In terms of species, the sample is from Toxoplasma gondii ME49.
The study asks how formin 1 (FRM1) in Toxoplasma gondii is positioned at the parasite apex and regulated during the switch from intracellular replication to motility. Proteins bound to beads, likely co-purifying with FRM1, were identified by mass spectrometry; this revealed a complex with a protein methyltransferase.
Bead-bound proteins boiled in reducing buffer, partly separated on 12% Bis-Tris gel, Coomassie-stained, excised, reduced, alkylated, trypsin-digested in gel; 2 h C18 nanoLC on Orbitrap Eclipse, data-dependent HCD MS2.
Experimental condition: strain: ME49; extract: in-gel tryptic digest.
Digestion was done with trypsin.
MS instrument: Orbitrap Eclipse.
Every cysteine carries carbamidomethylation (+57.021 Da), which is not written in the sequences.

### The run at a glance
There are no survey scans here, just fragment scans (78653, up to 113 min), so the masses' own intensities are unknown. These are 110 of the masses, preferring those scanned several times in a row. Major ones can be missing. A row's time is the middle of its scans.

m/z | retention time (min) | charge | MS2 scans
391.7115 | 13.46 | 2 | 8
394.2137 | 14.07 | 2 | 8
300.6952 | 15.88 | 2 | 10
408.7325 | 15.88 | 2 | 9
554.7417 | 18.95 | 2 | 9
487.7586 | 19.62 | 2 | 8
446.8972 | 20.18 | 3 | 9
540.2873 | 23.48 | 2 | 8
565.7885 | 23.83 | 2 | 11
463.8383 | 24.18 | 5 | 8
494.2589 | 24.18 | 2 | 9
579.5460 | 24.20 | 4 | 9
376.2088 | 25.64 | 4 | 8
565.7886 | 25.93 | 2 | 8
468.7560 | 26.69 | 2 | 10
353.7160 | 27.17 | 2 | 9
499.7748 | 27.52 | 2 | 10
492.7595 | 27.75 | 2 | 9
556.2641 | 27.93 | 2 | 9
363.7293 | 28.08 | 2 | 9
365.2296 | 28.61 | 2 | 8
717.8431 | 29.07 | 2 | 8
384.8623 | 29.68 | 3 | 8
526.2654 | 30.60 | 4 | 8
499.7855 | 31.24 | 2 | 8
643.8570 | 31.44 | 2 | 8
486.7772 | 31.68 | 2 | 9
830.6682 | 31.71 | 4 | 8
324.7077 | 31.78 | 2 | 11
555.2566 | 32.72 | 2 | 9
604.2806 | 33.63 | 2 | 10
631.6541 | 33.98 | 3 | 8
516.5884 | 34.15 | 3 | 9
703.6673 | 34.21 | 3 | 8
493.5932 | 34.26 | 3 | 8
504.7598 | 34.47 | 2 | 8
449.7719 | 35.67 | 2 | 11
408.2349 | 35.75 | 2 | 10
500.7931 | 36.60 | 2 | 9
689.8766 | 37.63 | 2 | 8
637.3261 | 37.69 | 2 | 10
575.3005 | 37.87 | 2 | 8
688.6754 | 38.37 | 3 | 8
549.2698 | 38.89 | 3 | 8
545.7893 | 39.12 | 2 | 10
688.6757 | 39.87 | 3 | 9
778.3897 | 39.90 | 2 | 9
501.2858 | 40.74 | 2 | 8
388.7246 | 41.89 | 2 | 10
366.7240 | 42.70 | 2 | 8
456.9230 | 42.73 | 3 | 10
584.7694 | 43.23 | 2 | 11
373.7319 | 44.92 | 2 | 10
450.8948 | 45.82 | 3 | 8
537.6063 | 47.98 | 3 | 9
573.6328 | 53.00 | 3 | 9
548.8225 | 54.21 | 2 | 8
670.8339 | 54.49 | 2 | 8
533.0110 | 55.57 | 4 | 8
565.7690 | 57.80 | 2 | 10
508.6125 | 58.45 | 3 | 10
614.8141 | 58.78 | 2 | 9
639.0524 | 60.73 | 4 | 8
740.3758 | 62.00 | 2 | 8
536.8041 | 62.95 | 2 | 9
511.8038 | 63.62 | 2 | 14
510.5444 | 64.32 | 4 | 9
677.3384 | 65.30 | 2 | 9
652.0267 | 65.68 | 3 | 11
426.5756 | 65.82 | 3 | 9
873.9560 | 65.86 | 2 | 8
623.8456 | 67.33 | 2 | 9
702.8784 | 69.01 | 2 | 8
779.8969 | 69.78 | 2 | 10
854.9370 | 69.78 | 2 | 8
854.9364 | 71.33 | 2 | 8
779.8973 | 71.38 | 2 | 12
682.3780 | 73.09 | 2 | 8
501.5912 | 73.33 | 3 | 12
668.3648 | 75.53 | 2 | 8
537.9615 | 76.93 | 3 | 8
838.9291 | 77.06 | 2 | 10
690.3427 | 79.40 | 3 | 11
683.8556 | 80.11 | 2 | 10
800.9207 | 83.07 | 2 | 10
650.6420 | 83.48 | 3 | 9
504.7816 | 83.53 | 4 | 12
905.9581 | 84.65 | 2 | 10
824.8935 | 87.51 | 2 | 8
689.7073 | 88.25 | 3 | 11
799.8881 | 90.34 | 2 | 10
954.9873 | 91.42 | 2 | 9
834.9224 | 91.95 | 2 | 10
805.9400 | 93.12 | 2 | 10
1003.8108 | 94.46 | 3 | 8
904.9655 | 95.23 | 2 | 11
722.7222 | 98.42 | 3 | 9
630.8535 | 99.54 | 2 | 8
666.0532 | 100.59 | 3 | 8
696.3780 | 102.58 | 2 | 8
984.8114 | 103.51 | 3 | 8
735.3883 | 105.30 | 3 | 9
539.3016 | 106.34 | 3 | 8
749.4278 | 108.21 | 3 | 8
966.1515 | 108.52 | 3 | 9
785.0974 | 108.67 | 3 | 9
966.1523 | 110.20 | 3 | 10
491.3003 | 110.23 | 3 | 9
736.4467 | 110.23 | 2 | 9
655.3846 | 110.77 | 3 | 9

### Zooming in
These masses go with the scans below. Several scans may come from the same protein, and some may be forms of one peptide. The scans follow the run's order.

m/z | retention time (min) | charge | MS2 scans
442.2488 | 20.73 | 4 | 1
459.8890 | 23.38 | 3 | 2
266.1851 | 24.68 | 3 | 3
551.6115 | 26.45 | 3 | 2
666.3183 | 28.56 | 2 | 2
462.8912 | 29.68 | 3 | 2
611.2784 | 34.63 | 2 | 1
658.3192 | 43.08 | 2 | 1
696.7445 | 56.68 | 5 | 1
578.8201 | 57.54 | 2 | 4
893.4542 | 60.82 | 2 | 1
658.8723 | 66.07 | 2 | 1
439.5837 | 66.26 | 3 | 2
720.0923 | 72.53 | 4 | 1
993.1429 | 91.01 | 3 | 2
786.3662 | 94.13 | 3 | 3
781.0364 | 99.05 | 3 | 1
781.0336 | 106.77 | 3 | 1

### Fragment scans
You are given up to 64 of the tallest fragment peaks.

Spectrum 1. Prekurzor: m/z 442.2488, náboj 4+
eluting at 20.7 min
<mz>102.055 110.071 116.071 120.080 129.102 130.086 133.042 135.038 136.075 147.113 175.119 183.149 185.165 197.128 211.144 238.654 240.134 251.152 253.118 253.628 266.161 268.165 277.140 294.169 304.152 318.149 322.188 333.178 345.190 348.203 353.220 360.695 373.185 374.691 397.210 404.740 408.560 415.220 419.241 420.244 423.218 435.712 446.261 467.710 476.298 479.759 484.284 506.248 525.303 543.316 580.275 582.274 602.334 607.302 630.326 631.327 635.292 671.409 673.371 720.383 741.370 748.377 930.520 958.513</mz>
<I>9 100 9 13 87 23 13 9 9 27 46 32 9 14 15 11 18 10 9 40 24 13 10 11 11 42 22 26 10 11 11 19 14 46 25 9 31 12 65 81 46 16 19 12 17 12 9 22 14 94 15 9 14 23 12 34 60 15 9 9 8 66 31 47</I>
Match: HRPDELPLHKPLGEK (confidence 99%)
Source protein: SART-1 family protein (TGME49_318140, A0A125YQG8)
Interpreted peaks: 147.113: y1; 333.178: y3; 446.261: y4; 543.316: y5; 671.409: y6; 404.740: y7(2+); 294.169: b2; 506.248: b4; 253.628: b4(2+); 635.292: b5; 318.149: b5(2+); 748.377: b6; 374.691: b6(2+); 423.218: b7(2+); 958.513: b8; 479.759: b8(2+); 408.560: b10(3+); 129.102: y1-H2O; 130.086: y1-NH3; 525.303: y5-H2O; 277.140: b2-NH3; 720.383: a6; 930.520: a8; 183.149: int(LP-CO); 211.144: int(LP); 251.152: int(LH); 266.161: int(HK); 268.165: int(PLG); 348.203: int(PLH); 397.210: int(PLGE); 476.298: int(PLHK); 102.055: imm E; 110.071: imm H

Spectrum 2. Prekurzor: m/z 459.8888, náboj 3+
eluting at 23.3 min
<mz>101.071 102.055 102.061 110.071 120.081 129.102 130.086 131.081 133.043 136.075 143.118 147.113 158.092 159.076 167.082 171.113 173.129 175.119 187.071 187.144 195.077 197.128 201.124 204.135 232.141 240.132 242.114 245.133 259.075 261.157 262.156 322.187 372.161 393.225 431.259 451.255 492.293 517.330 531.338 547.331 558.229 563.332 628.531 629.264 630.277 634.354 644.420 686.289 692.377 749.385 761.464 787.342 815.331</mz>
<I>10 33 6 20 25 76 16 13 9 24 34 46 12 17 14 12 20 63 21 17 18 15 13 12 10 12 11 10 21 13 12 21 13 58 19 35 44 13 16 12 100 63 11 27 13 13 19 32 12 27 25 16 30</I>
Match: RGDGGDAGEAVAFR (confidence 99%)
Source protein: SART-1 family protein (TGME49_318140, A0A125YQG8)
Interpreted peaks: 175.119: y1; 322.187: y2; 393.225: y3; 492.293: y4; 563.332: y5; 692.377: y6; 749.385: y7; 558.229: b6; 629.264: b7; 686.289: b8; 815.331: b9; 158.092: y1-NH3; 143.118: int(AV-CO); 159.076: int(DA-CO); 171.113: int(AV); 187.071: int(DA); 102.055: imm E; 120.081: imm F

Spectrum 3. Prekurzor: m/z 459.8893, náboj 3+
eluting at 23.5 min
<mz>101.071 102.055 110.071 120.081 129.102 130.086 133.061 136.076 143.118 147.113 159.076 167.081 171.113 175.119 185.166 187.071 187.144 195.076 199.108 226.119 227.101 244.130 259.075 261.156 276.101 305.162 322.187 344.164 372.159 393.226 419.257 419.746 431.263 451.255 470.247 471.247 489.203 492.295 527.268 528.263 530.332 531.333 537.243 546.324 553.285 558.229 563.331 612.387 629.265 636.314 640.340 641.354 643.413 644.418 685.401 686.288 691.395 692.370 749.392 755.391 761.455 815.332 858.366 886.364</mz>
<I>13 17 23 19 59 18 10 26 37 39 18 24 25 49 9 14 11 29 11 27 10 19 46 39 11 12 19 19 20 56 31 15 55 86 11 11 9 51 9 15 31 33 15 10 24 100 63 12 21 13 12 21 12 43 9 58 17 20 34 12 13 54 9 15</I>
The same precursor as scan 2 and at about the same time. The peaks in common include that scan's b9, y1, y2, y3, y4, y5, y6 and y7.
Match: RGDGGDAGEAVAFR (confidence 99%)
Source protein: SART-1 family protein (TGME49_318140, A0A125YQG8)
Interpreted peaks: 175.119: y1; 322.187: y2; 393.226: y3; 492.295: y4; 563.331: y5; 692.370: y6; 749.392: y7; 558.229: b6; 629.265: b7; 686.288: b8; 815.332: b9; 886.364: b10; 305.162: y2-NH3; 102.055: imm E; 120.081: imm F

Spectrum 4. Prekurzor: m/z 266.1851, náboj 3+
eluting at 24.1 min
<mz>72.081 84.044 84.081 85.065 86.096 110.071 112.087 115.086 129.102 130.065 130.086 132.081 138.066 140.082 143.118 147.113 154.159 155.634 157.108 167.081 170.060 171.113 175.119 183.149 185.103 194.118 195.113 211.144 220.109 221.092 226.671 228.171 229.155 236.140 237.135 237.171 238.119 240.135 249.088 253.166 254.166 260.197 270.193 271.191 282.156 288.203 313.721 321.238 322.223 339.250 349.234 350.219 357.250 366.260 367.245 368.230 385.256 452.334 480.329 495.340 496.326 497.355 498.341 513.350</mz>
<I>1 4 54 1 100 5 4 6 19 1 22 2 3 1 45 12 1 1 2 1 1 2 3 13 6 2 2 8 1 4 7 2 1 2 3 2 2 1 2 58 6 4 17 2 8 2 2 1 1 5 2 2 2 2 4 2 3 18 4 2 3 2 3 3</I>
Match: GLLRPLK (confidence 80%)
Interpreted peaks: 147.113: y1; 260.197: y2; 357.250: y3; 513.350: y4; 313.721: y5(2+); 171.113: b2; 129.102: y1-H2O; 130.086: y1-NH3; 495.340: y4-H2O; 496.326: y4-NH3; 143.118: a2; 367.245: int(LRP); 480.329: int(LLRP); 84.081: imm K-NH3; 86.096: imm L/I; 112.087: imm R-NH3

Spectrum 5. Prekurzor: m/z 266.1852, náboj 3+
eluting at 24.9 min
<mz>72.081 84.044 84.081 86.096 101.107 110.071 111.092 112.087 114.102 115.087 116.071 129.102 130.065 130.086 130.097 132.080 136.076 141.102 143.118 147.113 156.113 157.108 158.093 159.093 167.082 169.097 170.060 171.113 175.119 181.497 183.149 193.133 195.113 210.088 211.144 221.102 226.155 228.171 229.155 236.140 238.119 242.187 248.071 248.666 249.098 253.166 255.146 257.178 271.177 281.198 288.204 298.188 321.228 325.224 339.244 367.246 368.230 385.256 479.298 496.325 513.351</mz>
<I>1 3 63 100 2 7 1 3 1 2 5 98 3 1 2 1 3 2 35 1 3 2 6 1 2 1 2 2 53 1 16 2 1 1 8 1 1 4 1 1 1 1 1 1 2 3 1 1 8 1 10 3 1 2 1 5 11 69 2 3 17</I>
Match: LGLKPLR (confidence 90%)
Source protein: SART-1 family protein (TGME49_318140, A0A125YQG8)
Interpreted peaks: 175.119: y1; 288.204: y2; 385.256: y3; 193.133: y3(2+); 513.351: y4; 257.178: y4(2+); 171.113: b2; 157.108: y1-H2O; 158.093: y1-NH3; 271.177: y2-NH3; 367.246: y3-H2O; 368.230: y3-NH3; 496.325: y4-NH3; 248.666: y4-NH3(2+); 143.118: a2; 183.149: int(PL-CO); 211.144: int(PL); 226.155: int(KP); 242.187: int(LK); 84.081: imm K-NH3; 86.096: imm L/I; 101.107: imm K; 112.087: imm R-NH3

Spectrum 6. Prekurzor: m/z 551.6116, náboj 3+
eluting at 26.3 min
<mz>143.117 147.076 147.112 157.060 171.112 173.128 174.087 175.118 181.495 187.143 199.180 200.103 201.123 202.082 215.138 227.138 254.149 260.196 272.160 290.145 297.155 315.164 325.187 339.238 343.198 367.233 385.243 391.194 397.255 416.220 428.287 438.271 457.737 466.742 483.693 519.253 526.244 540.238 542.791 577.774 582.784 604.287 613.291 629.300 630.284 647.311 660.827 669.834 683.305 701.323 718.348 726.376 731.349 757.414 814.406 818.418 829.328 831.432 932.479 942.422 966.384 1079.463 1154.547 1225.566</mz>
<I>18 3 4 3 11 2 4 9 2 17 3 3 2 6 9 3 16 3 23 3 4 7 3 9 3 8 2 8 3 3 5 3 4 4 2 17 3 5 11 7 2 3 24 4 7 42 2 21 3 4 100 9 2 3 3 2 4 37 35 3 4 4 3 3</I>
Match: NSLIADCGGRPDHLK (confidence 99%)
Source protein: Endonuclease/exonuclease/phosphatase family protein (TGME49_293190, A0A125YFF2)
Interpreted peaks: 147.112: y1; 260.196: y2; 397.255: y3; 1154.547: y10; 577.774: y10(2+); 1225.566: y11; 613.291: y11(2+); 669.834: y12(2+); 726.376: y13(2+); 202.082: b2; 315.164: b3; 604.287: y11-H2O(2+); 660.827: y12-H2O(2+); 297.155: b3-H2O; 174.087: a2
Looks chimeric with: GLTLAQQTDR (2+, m/z 551.80): 171.112: b2; 175.118: y1; 272.160: b3; 290.145: y2; 385.243: b4; 391.194: y3; 519.253: y4; 647.311: y5; 718.348: y6; 831.432: y7; 932.479: y8

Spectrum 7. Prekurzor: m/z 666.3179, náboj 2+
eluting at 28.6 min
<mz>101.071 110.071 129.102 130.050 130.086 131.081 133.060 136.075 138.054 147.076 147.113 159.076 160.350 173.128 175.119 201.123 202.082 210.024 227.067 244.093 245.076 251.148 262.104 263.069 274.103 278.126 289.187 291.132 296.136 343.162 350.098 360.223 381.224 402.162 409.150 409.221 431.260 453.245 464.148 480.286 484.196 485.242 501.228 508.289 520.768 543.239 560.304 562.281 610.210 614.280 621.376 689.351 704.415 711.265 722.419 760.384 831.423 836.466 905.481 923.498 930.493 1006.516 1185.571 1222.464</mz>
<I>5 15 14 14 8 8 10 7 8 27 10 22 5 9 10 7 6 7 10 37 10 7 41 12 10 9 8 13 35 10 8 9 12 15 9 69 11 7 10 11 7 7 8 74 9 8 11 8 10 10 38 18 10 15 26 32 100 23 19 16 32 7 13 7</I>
Match: ASHLVLTGGSM(ox)DQ (confidence 99%)
Source protein: SART-1 family protein (TGME49_318140, A0A125YQG8)
Interpreted peaks: 147.076: y1; 262.104: y2; 610.210: y6; 711.265: y7; 159.076: b2; 296.136: b3; 409.221: b4; 508.289: b5; 621.376: b6; 722.419: b7; 836.466: b9; 923.498: b10; 1185.571: b12; 130.050: y1-NH3; 244.093: y2-H2O; 245.076: y2-NH3; 278.126: b3-H2O; 704.415: b7-H2O; 381.224: b8-H2O(2+); 905.481: b10-H2O; 453.245: b10-H2O(2+); 131.081: a2; 202.082: int(GGS); 263.069: int(M(ox)D); 101.071: imm Q; 110.071: imm H

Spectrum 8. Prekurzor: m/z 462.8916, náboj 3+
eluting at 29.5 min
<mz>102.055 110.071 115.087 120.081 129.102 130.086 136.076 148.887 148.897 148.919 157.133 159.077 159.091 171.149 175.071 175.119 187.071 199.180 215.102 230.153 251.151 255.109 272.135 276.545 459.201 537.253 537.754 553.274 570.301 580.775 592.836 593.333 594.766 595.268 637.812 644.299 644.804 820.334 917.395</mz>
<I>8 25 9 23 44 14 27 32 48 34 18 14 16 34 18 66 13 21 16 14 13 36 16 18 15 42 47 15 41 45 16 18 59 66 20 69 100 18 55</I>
Match: VVDRPPSWCDR (confidence 99%)
Source protein: Endonuclease/exonuclease/phosphatase family protein (TGME49_293190, A0A125YFF2)
Interpreted peaks: 175.119: y1; 820.334: y6; 917.395: y7; 459.201: y7(2+); 537.253: y8(2+); 594.766: y9(2+); 644.299: y10(2+); 272.135: y2-H2O; 171.149: a2; 159.091: imm W; 537.754: y8(2+)+i; 595.268: y9(2+)+i; 644.804: y10(2+)+i

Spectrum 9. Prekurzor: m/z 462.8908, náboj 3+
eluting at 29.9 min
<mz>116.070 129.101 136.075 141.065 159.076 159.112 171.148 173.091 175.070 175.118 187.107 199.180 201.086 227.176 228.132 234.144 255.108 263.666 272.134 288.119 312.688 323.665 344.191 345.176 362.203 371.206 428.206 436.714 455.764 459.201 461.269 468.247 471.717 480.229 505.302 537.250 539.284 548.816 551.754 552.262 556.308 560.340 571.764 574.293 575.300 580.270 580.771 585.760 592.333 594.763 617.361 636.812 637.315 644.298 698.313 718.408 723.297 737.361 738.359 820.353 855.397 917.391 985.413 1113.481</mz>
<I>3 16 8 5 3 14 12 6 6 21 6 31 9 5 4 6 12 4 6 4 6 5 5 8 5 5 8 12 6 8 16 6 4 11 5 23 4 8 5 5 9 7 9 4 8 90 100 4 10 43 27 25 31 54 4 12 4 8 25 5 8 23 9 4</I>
The same precursor as scan 8 and at about the same time. Shared peaks include scan 8's y1, y7, y7(2+), y8(2+), y9(2+) and y10(2+).
Match: VVDRPPSWCDR (confidence 99%)
Source protein: Endonuclease/exonuclease/phosphatase family protein (TGME49_293190, A0A125YFF2)
Interpreted peaks: 175.118: y1; 917.391: y7; 459.201: y7(2+); 537.250: y8(2+); 594.763: y9(2+); 644.298: y10(2+); 272.134: y2-H2O; 585.760: y9-H2O(2+); 171.148: a2; 371.206: int(VDR)

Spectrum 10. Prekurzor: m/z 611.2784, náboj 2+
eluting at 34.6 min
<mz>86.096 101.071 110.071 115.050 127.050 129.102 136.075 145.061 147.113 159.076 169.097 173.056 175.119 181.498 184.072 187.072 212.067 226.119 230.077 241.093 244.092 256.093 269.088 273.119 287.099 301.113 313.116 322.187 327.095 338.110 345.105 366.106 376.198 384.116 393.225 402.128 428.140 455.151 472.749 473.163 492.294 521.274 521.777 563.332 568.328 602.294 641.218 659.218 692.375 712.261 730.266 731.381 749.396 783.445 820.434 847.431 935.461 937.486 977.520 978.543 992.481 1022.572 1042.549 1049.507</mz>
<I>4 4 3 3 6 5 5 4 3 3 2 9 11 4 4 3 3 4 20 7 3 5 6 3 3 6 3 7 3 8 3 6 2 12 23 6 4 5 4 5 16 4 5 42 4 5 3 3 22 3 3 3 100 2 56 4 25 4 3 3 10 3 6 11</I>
Against scan 2, this peptide measures about 156.10 Da lighter. Recurring here: that scan's y1, y2, y3, y4, y5, y6 and y7. Moved by the same mass: scan 2's b6 to 402.128 (b5 here), b7 to 473.163 (b6 here).
Match: GDGGDAGEAVAFR (confidence 99%)
Source protein: SART-1 family protein (TGME49_318140, A0A125YQG8)
Interpreted peaks: 175.119: y1; 322.187: y2; 393.225: y3; 492.294: y4; 563.332: y5; 692.375: y6; 749.396: y7; 820.434: y8; 935.461: y9; 992.481: y10; 1049.507: y11; 173.056: b2; 230.077: b3; 287.099: b4; 402.128: b5; 473.163: b6; 730.266: b9; 376.198: y3-NH3; 731.381: y7-H2O; 212.067: b3-H2O; 269.088: b4-H2O; 384.116: b5-H2O; 455.151: b6-H2O; 641.218: b8-H2O; 712.261: b9-H2O; 145.061: a2; 115.050: int(GG); 159.076: int(DA-CO); 187.072: int(DA); 244.092: int(GDA); 301.113: int(GGDA); 345.105: int(DGGD)

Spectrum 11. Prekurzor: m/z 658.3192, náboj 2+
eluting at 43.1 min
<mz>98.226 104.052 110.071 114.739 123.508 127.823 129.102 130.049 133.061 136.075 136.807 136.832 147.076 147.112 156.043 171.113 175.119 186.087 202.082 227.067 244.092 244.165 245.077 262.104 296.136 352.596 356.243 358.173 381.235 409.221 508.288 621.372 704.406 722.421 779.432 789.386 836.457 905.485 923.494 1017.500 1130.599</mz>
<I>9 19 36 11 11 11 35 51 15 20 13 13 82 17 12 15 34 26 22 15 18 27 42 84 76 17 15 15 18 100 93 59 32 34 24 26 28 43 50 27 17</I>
Compared with scan 7, the neutral mass is about 16.00 Da lighter. The peaks in common include that scan's b4, b5, b6, b7, b9, b10, y1 and y2.
Match: ASHLVLTGGSMDQ (confidence 99%)
Source protein: SART-1 family protein (TGME49_318140, A0A125YQG8)
Interpreted peaks: 147.076: y1; 262.104: y2; 296.136: b3; 409.221: b4; 508.288: b5; 621.372: b6; 722.421: b7; 779.432: b8; 836.457: b9; 923.494: b10; 130.049: y1-NH3; 244.092: y2-H2O; 245.077: y2-NH3; 704.406: b7-H2O; 905.485: b10-H2O; 202.082: int(GGS); 104.052: imm M; 110.071: imm H

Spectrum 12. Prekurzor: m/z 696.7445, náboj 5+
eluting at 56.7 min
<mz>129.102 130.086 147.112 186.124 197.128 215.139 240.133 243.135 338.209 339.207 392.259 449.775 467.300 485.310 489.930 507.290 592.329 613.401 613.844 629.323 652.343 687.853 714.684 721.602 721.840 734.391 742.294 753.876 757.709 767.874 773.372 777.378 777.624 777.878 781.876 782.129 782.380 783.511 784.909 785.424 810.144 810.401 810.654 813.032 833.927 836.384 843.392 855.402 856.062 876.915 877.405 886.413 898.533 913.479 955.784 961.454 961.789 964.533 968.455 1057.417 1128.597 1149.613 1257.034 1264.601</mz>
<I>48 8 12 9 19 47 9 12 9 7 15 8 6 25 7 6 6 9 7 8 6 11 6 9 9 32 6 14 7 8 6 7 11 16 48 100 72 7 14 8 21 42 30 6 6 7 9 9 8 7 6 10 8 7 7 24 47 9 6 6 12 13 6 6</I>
Match: ELLGGKPQEEEEGEEKETPLEDDDGIKPAAVK (confidence 99%)
Source protein: SART-1 family protein (TGME49_318140, A0A125YQG8)
Interpreted peaks: 147.112: y1; 485.310: y5; 613.401: y6; 783.511: y8; 392.259: y8(2+); 898.533: y9; 449.775: y9(2+); 507.290: y10(2+); 1128.597: y11; 629.323: y12(2+); 734.391: y14(2+); 489.930: y14(3+); 784.909: y15(2+); 913.479: y17(2+); 652.343: y18(3+); 1264.601: y23(2+); 843.392: y23(3+); 886.413: y24(3+); 961.454: y26(3+); 243.135: b2; 129.102: y1-H2O; 130.086: y1-NH3; 338.209: b3-H2O; 339.207: b7-H2O(2+); 215.139: a2; 240.133: int(PAA); 742.294: int(PQEEEE); 961.789: y26(3+)+i

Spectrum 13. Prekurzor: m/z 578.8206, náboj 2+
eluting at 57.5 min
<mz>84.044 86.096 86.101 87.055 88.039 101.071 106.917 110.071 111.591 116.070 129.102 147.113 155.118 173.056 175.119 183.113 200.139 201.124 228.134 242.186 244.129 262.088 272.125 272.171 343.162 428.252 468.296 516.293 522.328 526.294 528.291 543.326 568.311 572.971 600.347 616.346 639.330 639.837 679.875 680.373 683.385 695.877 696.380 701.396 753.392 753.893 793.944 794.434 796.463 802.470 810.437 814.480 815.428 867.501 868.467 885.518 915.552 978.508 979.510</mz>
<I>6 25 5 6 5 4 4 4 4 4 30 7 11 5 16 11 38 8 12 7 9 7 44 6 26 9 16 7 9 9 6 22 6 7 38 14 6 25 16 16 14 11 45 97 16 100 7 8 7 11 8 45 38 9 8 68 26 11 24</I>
Match: DGVALTGPTLGR (confidence 99%)
Source protein: SART-1 family protein (TGME49_318140, A0A125YQG8)
Interpreted peaks: 175.119: y1; 543.326: y5; 600.347: y6; 701.396: y7; 814.480: y8; 885.518: y9; 173.056: b2; 272.125: b3; 343.162: b4; 683.385: y7-H2O; 796.463: y8-H2O; 867.501: y9-H2O; 88.039: a1; 244.129: a3; 228.134: int(GVA); 86.096: imm L/I

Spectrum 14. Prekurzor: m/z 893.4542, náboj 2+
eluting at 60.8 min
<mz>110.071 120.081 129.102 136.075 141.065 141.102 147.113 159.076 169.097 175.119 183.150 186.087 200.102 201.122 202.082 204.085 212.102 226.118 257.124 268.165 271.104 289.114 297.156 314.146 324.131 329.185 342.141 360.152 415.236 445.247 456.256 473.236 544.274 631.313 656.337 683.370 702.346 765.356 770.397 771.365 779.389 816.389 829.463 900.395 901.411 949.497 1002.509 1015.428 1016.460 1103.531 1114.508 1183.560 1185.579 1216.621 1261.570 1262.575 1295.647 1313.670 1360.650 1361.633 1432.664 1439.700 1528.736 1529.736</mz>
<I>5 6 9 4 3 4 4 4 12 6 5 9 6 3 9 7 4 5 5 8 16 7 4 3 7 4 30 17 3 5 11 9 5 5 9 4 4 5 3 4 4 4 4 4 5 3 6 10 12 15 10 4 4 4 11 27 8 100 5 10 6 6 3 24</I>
Match: SNSAIPLSSLNASAGGPDK (confidence 99%)
Source protein: Uncharacterized protein (TGME49_264090, S8GMQ7)
Interpreted peaks: 147.113: y1; 544.274: y6; 631.313: y7; 702.346: y8; 816.389: y9; 1103.531: y12; 1216.621: y13; 202.082: b2; 289.114: b3; 360.152: b4; 473.236: b5; 683.370: b7; 770.397: b8; 1313.670: b14; 129.102: y1-H2O; 271.104: b3-H2O; 342.141: b4-H2O; 1295.647: b14-H2O; 141.065: int(SA-H2O); 159.076: int(SA); 186.087: int(NA); 201.122: int(LS); 212.102: int(GGP)

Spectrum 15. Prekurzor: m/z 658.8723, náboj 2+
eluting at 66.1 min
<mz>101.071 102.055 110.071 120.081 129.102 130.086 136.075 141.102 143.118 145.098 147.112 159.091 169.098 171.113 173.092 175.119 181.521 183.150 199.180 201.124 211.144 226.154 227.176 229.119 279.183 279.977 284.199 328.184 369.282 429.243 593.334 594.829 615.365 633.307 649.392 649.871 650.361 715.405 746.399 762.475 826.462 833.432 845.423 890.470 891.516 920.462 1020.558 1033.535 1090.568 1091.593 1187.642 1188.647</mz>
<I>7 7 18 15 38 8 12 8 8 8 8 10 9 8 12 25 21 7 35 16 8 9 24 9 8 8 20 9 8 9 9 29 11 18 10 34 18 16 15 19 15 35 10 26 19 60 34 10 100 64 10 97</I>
Match: LLGLSSLSAYHR (confidence 99%)
Source protein: SART-1 family protein (TGME49_318140, A0A125YQG8)
Interpreted peaks: 175.119: y1; 633.307: y5; 746.399: y6; 833.432: y7; 920.462: y8; 1033.535: y9; 1090.568: y10; 227.176: b2; 284.199: b3; 593.334: y11-H2O(2+); 199.180: a2; 649.871: p-H2O(2+); 650.361: p-NH3(2+); 143.118: int(LG-CO); 171.113: int(LG); 201.124: int(LS); 110.071: imm H; 136.075: imm Y

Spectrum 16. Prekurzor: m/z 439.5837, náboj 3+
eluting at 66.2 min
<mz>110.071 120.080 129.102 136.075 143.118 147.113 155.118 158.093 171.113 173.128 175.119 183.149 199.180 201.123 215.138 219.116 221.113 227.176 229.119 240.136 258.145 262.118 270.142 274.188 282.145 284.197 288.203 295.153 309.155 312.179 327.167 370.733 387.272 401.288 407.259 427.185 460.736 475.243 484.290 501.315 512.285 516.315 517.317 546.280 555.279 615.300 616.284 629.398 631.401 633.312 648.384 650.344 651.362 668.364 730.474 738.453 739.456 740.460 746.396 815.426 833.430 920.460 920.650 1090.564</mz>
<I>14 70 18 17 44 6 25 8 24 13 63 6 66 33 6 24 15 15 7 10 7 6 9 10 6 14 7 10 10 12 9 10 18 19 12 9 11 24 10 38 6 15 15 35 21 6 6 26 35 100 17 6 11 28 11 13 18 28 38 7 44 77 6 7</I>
Same neutral mass as scan 15, at another charge and at about the same time. The peaks in common include that scan's b2, b3, y1, y5, y6, y7, y8 and y10.
Match: LLGLSSLSAYHR (confidence 99%)
Source protein: SART-1 family protein (TGME49_318140, A0A125YQG8)
Interpreted peaks: 175.119: y1; 312.179: y2; 475.243: y3; 546.280: y4; 633.312: y5; 746.396: y6; 833.430: y7; 920.460: y8; 460.736: y8(2+); 1090.564: y10; 227.176: b2; 284.197: b3; 158.093: y1-NH3; 295.153: y2-NH3; 615.300: y5-H2O; 616.284: y5-NH3; 815.426: y7-H2O; 199.180: a2; 143.118: int(LG-CO); 171.113: int(LG); 173.128: int(LS-CO); 201.123: int(LS); 240.136: int(GLS-H2O); 258.145: int(GLS); 110.071: imm H; 136.075: imm Y

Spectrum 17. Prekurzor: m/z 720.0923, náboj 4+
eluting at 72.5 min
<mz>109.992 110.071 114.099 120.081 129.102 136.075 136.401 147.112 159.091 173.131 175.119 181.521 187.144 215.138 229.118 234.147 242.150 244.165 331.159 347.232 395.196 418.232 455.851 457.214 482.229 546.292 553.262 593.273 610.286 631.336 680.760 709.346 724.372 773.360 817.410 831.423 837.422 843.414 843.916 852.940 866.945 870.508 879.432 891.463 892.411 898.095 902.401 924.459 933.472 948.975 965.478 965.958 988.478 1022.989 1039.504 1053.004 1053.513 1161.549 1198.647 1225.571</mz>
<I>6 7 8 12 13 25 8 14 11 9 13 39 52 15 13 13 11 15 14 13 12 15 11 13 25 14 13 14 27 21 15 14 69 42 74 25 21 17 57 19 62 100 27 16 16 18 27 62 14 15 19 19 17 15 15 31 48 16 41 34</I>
Match: ADNRPPLDLSRPDWVDQEYQSTM(ox)K (confidence 99%)
Source protein: Endonuclease/exonuclease/phosphatase family protein (TGME49_293190, A0A125YFF2)
Interpreted peaks: 147.112: y1; 395.196: y3; 482.229: y4; 610.286: y5; 773.360: y6; 902.401: y7; 457.214: b4; 879.432: b8; 724.372: b13(2+); 817.410: b14(2+); 866.945: b15(2+); 924.459: b16(2+); 988.478: b17(2+); 1053.004: b18(2+); 129.102: y1-H2O; 418.232: y4-CH4SO; 546.292: y5-CH4SO; 136.075: imm Y; 159.091: imm W; 1053.513: b18(2+)+i

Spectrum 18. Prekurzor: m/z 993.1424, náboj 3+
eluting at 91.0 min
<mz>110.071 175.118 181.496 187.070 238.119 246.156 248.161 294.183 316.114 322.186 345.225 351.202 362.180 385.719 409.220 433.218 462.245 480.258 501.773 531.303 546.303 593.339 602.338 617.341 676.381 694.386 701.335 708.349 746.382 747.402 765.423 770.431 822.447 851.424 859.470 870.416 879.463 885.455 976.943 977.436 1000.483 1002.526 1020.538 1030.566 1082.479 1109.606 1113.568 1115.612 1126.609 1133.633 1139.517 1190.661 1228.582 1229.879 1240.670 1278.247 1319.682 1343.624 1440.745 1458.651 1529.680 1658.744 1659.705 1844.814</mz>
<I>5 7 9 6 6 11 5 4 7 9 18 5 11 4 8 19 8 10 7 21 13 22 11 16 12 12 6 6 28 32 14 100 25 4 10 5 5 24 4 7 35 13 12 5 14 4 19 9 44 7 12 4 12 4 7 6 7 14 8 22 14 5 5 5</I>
Match: AIHSALTAGPTLGEEADDDLDDPAAWVAR (confidence 99%)
Source protein: SART-1 family protein (TGME49_318140, A0A125YQG8)
Interpreted peaks: 175.118: y1; 246.156: y2; 345.225: y3; 531.303: y4; 602.338: y5; 770.431: y7; 385.719: y7(2+); 885.455: y8; 1000.483: y9; 1113.568: y10; 1228.582: y11; 1343.624: y12; 1458.651: y13; 1529.680: y14; 1658.744: y15; 1844.814: y17; 322.186: b3; 409.220: b4; 480.258: b5; 593.339: b6; 694.386: b7; 765.423: b8; 822.447: b9; 1020.538: b11; 1133.633: b12; 1190.661: b13; 1319.682: b14; 462.245: b5-H2O; 676.381: b7-H2O; 747.402: b8-H2O; 1002.526: b11-H2O; 501.773: b11-H2O(2+); 1115.612: b12-H2O; 187.070: int(GE); 316.114: int(GEE); 110.071: imm H

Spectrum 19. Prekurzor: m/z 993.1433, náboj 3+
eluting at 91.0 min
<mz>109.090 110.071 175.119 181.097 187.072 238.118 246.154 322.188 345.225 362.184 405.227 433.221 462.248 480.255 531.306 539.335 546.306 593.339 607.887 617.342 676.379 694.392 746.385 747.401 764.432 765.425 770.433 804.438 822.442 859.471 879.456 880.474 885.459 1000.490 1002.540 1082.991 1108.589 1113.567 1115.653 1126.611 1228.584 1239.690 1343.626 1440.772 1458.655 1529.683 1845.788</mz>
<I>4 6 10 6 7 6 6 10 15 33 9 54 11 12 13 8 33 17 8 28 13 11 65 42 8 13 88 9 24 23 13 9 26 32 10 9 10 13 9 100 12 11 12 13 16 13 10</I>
Same precursor as scan 18 and at about the same time. Shared peaks include scan 18's y7, y8, y9, y10, y11, y12, y13 and y14.
Match: AIHSALTAGPTLGEEADDDLDDPAAWVAR (confidence 99%)
Source protein: SART-1 family protein (TGME49_318140, A0A125YQG8)
Interpreted peaks: 175.119: y1; 246.154: y2; 345.225: y3; 531.306: y4; 770.433: y7; 885.459: y8; 1000.490: y9; 1113.567: y10; 1228.584: y11; 1343.626: y12; 1458.655: y13; 1529.683: y14; 322.188: b3; 480.255: b5; 593.339: b6; 694.392: b7; 765.425: b8; 822.442: b9; 462.248: b5-H2O; 676.379: b7-H2O; 747.401: b8-H2O; 804.438: b9-H2O; 1002.540: b11-H2O; 187.072: int(GE); 110.071: imm H

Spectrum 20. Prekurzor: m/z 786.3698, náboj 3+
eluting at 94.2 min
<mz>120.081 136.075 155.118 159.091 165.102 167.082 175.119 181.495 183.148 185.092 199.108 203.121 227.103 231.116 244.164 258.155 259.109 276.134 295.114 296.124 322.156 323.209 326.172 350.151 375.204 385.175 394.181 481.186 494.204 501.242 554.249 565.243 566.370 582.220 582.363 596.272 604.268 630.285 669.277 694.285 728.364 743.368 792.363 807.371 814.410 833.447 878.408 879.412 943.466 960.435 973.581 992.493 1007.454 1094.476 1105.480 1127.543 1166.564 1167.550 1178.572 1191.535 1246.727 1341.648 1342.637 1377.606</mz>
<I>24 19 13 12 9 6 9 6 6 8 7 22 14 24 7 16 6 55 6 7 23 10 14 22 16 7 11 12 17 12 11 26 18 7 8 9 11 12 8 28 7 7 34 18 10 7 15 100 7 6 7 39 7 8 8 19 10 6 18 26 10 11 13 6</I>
Match: FQVPLTFM(ox)ADPSEALEAGDM(ox)R (confidence 90%)
Source protein: Endonuclease/exonuclease/phosphatase family protein (TGME49_293190, A0A125YFF2)
Interpreted peaks: 175.119: y1; 322.156: y2; 494.204: y4; 565.243: y5; 694.285: y6; 807.371: y7; 878.408: y8; 1007.454: y9; 1094.476: y10; 1191.535: y11; 596.272: y11(2+); 1377.606: y13; 276.134: b2; 375.204: b3; 1166.564: b10; 258.155: y2-CH4SO; 501.242: y5-CH4SO; 630.285: y6-CH4SO; 743.368: y7-CH4SO; 814.410: y8-CH4SO; 1127.543: y11-CH4SO; 259.109: b2-NH3; 385.175: int(PSEA); 120.081: imm F

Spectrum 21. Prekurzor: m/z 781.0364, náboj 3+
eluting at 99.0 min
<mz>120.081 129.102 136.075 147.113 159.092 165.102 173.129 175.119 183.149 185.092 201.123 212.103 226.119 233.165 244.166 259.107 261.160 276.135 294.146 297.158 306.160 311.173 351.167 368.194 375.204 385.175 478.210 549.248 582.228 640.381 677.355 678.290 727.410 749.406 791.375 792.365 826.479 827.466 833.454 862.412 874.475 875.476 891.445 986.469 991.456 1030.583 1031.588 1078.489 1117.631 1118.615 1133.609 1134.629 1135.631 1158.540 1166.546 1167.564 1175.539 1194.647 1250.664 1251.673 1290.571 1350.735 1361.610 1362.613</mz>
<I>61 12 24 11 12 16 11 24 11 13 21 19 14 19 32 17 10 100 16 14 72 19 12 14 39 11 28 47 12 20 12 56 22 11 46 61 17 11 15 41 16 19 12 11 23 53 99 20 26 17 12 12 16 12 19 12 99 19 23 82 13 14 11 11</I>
Against scan 20, this peptide measures about 16.00 Da lighter. Shared peaks include that scan's b2, b3, b10 and y1. Moved by the same mass: that scan's y2 to 306.160, y4 to 478.210, y5 to 549.248, y6 to 678.290, y7 to 791.375.
Match: FQVPLTFM(ox)ADPSEALEAGDMR (confidence 99%)
Source protein: Endonuclease/exonuclease/phosphatase family protein (TGME49_293190, A0A125YFF2)
Interpreted peaks: 175.119: y1; 306.160: y2; 478.210: y4; 549.248: y5; 678.290: y6; 791.375: y7; 862.412: y8; 991.456: y9; 1078.489: y10; 1175.539: y11; 1290.571: y12; 1361.610: y13; 276.135: b2; 375.204: b3; 833.454: b7; 1166.546: b10; 259.107: b2-NH3; 185.092: int(PS); 385.175: int(PSEA); 120.081: imm F; 1362.613: y13+i

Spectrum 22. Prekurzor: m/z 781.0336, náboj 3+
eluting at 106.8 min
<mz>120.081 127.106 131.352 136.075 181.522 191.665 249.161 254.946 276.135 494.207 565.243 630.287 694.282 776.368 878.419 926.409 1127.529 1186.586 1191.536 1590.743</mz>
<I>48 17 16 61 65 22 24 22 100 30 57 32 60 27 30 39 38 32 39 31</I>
Relative to scan 20, the neutral mass is about 16.01 Da lighter. Recurring here: scan 20's b2, y4, y5, y6, y8 and y11.
Match: FQVPLTFMADPSEALEAGDM(ox)R (confidence 90%)
Source protein: Endonuclease/exonuclease/phosphatase family protein (TGME49_293190, A0A125YFF2)
Interpreted peaks: 494.207: y4; 565.243: y5; 694.282: y6; 878.419: y8; 1191.536: y11; 276.135: b2; 630.287: y6-CH4SO; 926.409: y17-H2O(2+); 120.081: imm F

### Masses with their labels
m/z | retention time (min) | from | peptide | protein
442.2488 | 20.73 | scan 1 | HRPDELPLHKPLGEK | SART-1 family protein (A0A125YQG8)
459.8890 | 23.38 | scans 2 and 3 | RGDGGDAGEAVAFR | SART-1 family protein (A0A125YQG8)
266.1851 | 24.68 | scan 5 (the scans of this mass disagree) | LGLKPLR | SART-1 family protein (A0A125YQG8)
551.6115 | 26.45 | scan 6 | NSLIADCGGRPDHLK | Endonuclease/exonuclease/phosphatase family protein (A0A125YFF2)
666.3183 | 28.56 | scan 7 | ASHLVLTGGSM(ox)DQ | SART-1 family protein (A0A125YQG8)
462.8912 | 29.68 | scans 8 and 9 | VVDRPPSWCDR | Endonuclease/exonuclease/phosphatase family protein (A0A125YFF2)
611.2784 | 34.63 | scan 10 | GDGGDAGEAVAFR | SART-1 family protein (A0A125YQG8)
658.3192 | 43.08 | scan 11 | ASHLVLTGGSMDQ | SART-1 family protein (A0A125YQG8)
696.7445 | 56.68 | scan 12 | ELLGGKPQEEEEGEEKETPLEDDDGIKPAAVK | SART-1 family protein (A0A125YQG8)
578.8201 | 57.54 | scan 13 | DGVALTGPTLGR | SART-1 family protein (A0A125YQG8)
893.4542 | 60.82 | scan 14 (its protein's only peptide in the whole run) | SNSAIPLSSLNASAGGPDK | Uncharacterized protein (S8GMQ7) (rests on one peptide)
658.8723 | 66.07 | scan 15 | LLGLSSLSAYHR | SART-1 family protein (A0A125YQG8)
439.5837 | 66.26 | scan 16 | LLGLSSLSAYHR | SART-1 family protein (A0A125YQG8)
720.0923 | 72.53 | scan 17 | ADNRPPLDLSRPDWVDQEYQSTM(ox)K | Endonuclease/exonuclease/phosphatase family protein (A0A125YFF2)
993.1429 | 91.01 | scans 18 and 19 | AIHSALTAGPTLGEEADDDLDDPAAWVAR | SART-1 family protein (A0A125YQG8)
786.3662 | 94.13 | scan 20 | FQVPLTFM(ox)ADPSEALEAGDM(ox)R | Endonuclease/exonuclease/phosphatase family protein (A0A125YFF2)
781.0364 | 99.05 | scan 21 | FQVPLTFM(ox)ADPSEALEAGDMR | Endonuclease/exonuclease/phosphatase family protein (A0A125YFF2)
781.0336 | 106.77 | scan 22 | FQVPLTFMADPSEALEAGDM(ox)R | Endonuclease/exonuclease/phosphatase family protein (A0A125YFF2)

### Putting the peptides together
- Scans 1, 2, 3, 5, 7, 10, 11, 12, 13, 15, 16, 18 and 19: 9 peptides of SART-1 family protein (TGME49_318140, A0A125YQG8). These scans cover residues 21-27, 86-114, 328-351, 373-386, 405-436, 762-776 and 849-861 of its 861 residues.
- Scans 6, 8, 9, 17, 20, 21 and 22: 4 peptides of Endonuclease/exonuclease/phosphatase family protein (TGME49_293190, A0A125YFF2). These scans cover residues 544-567, 576-586, 638-658 and 663-677 of its 682 residues.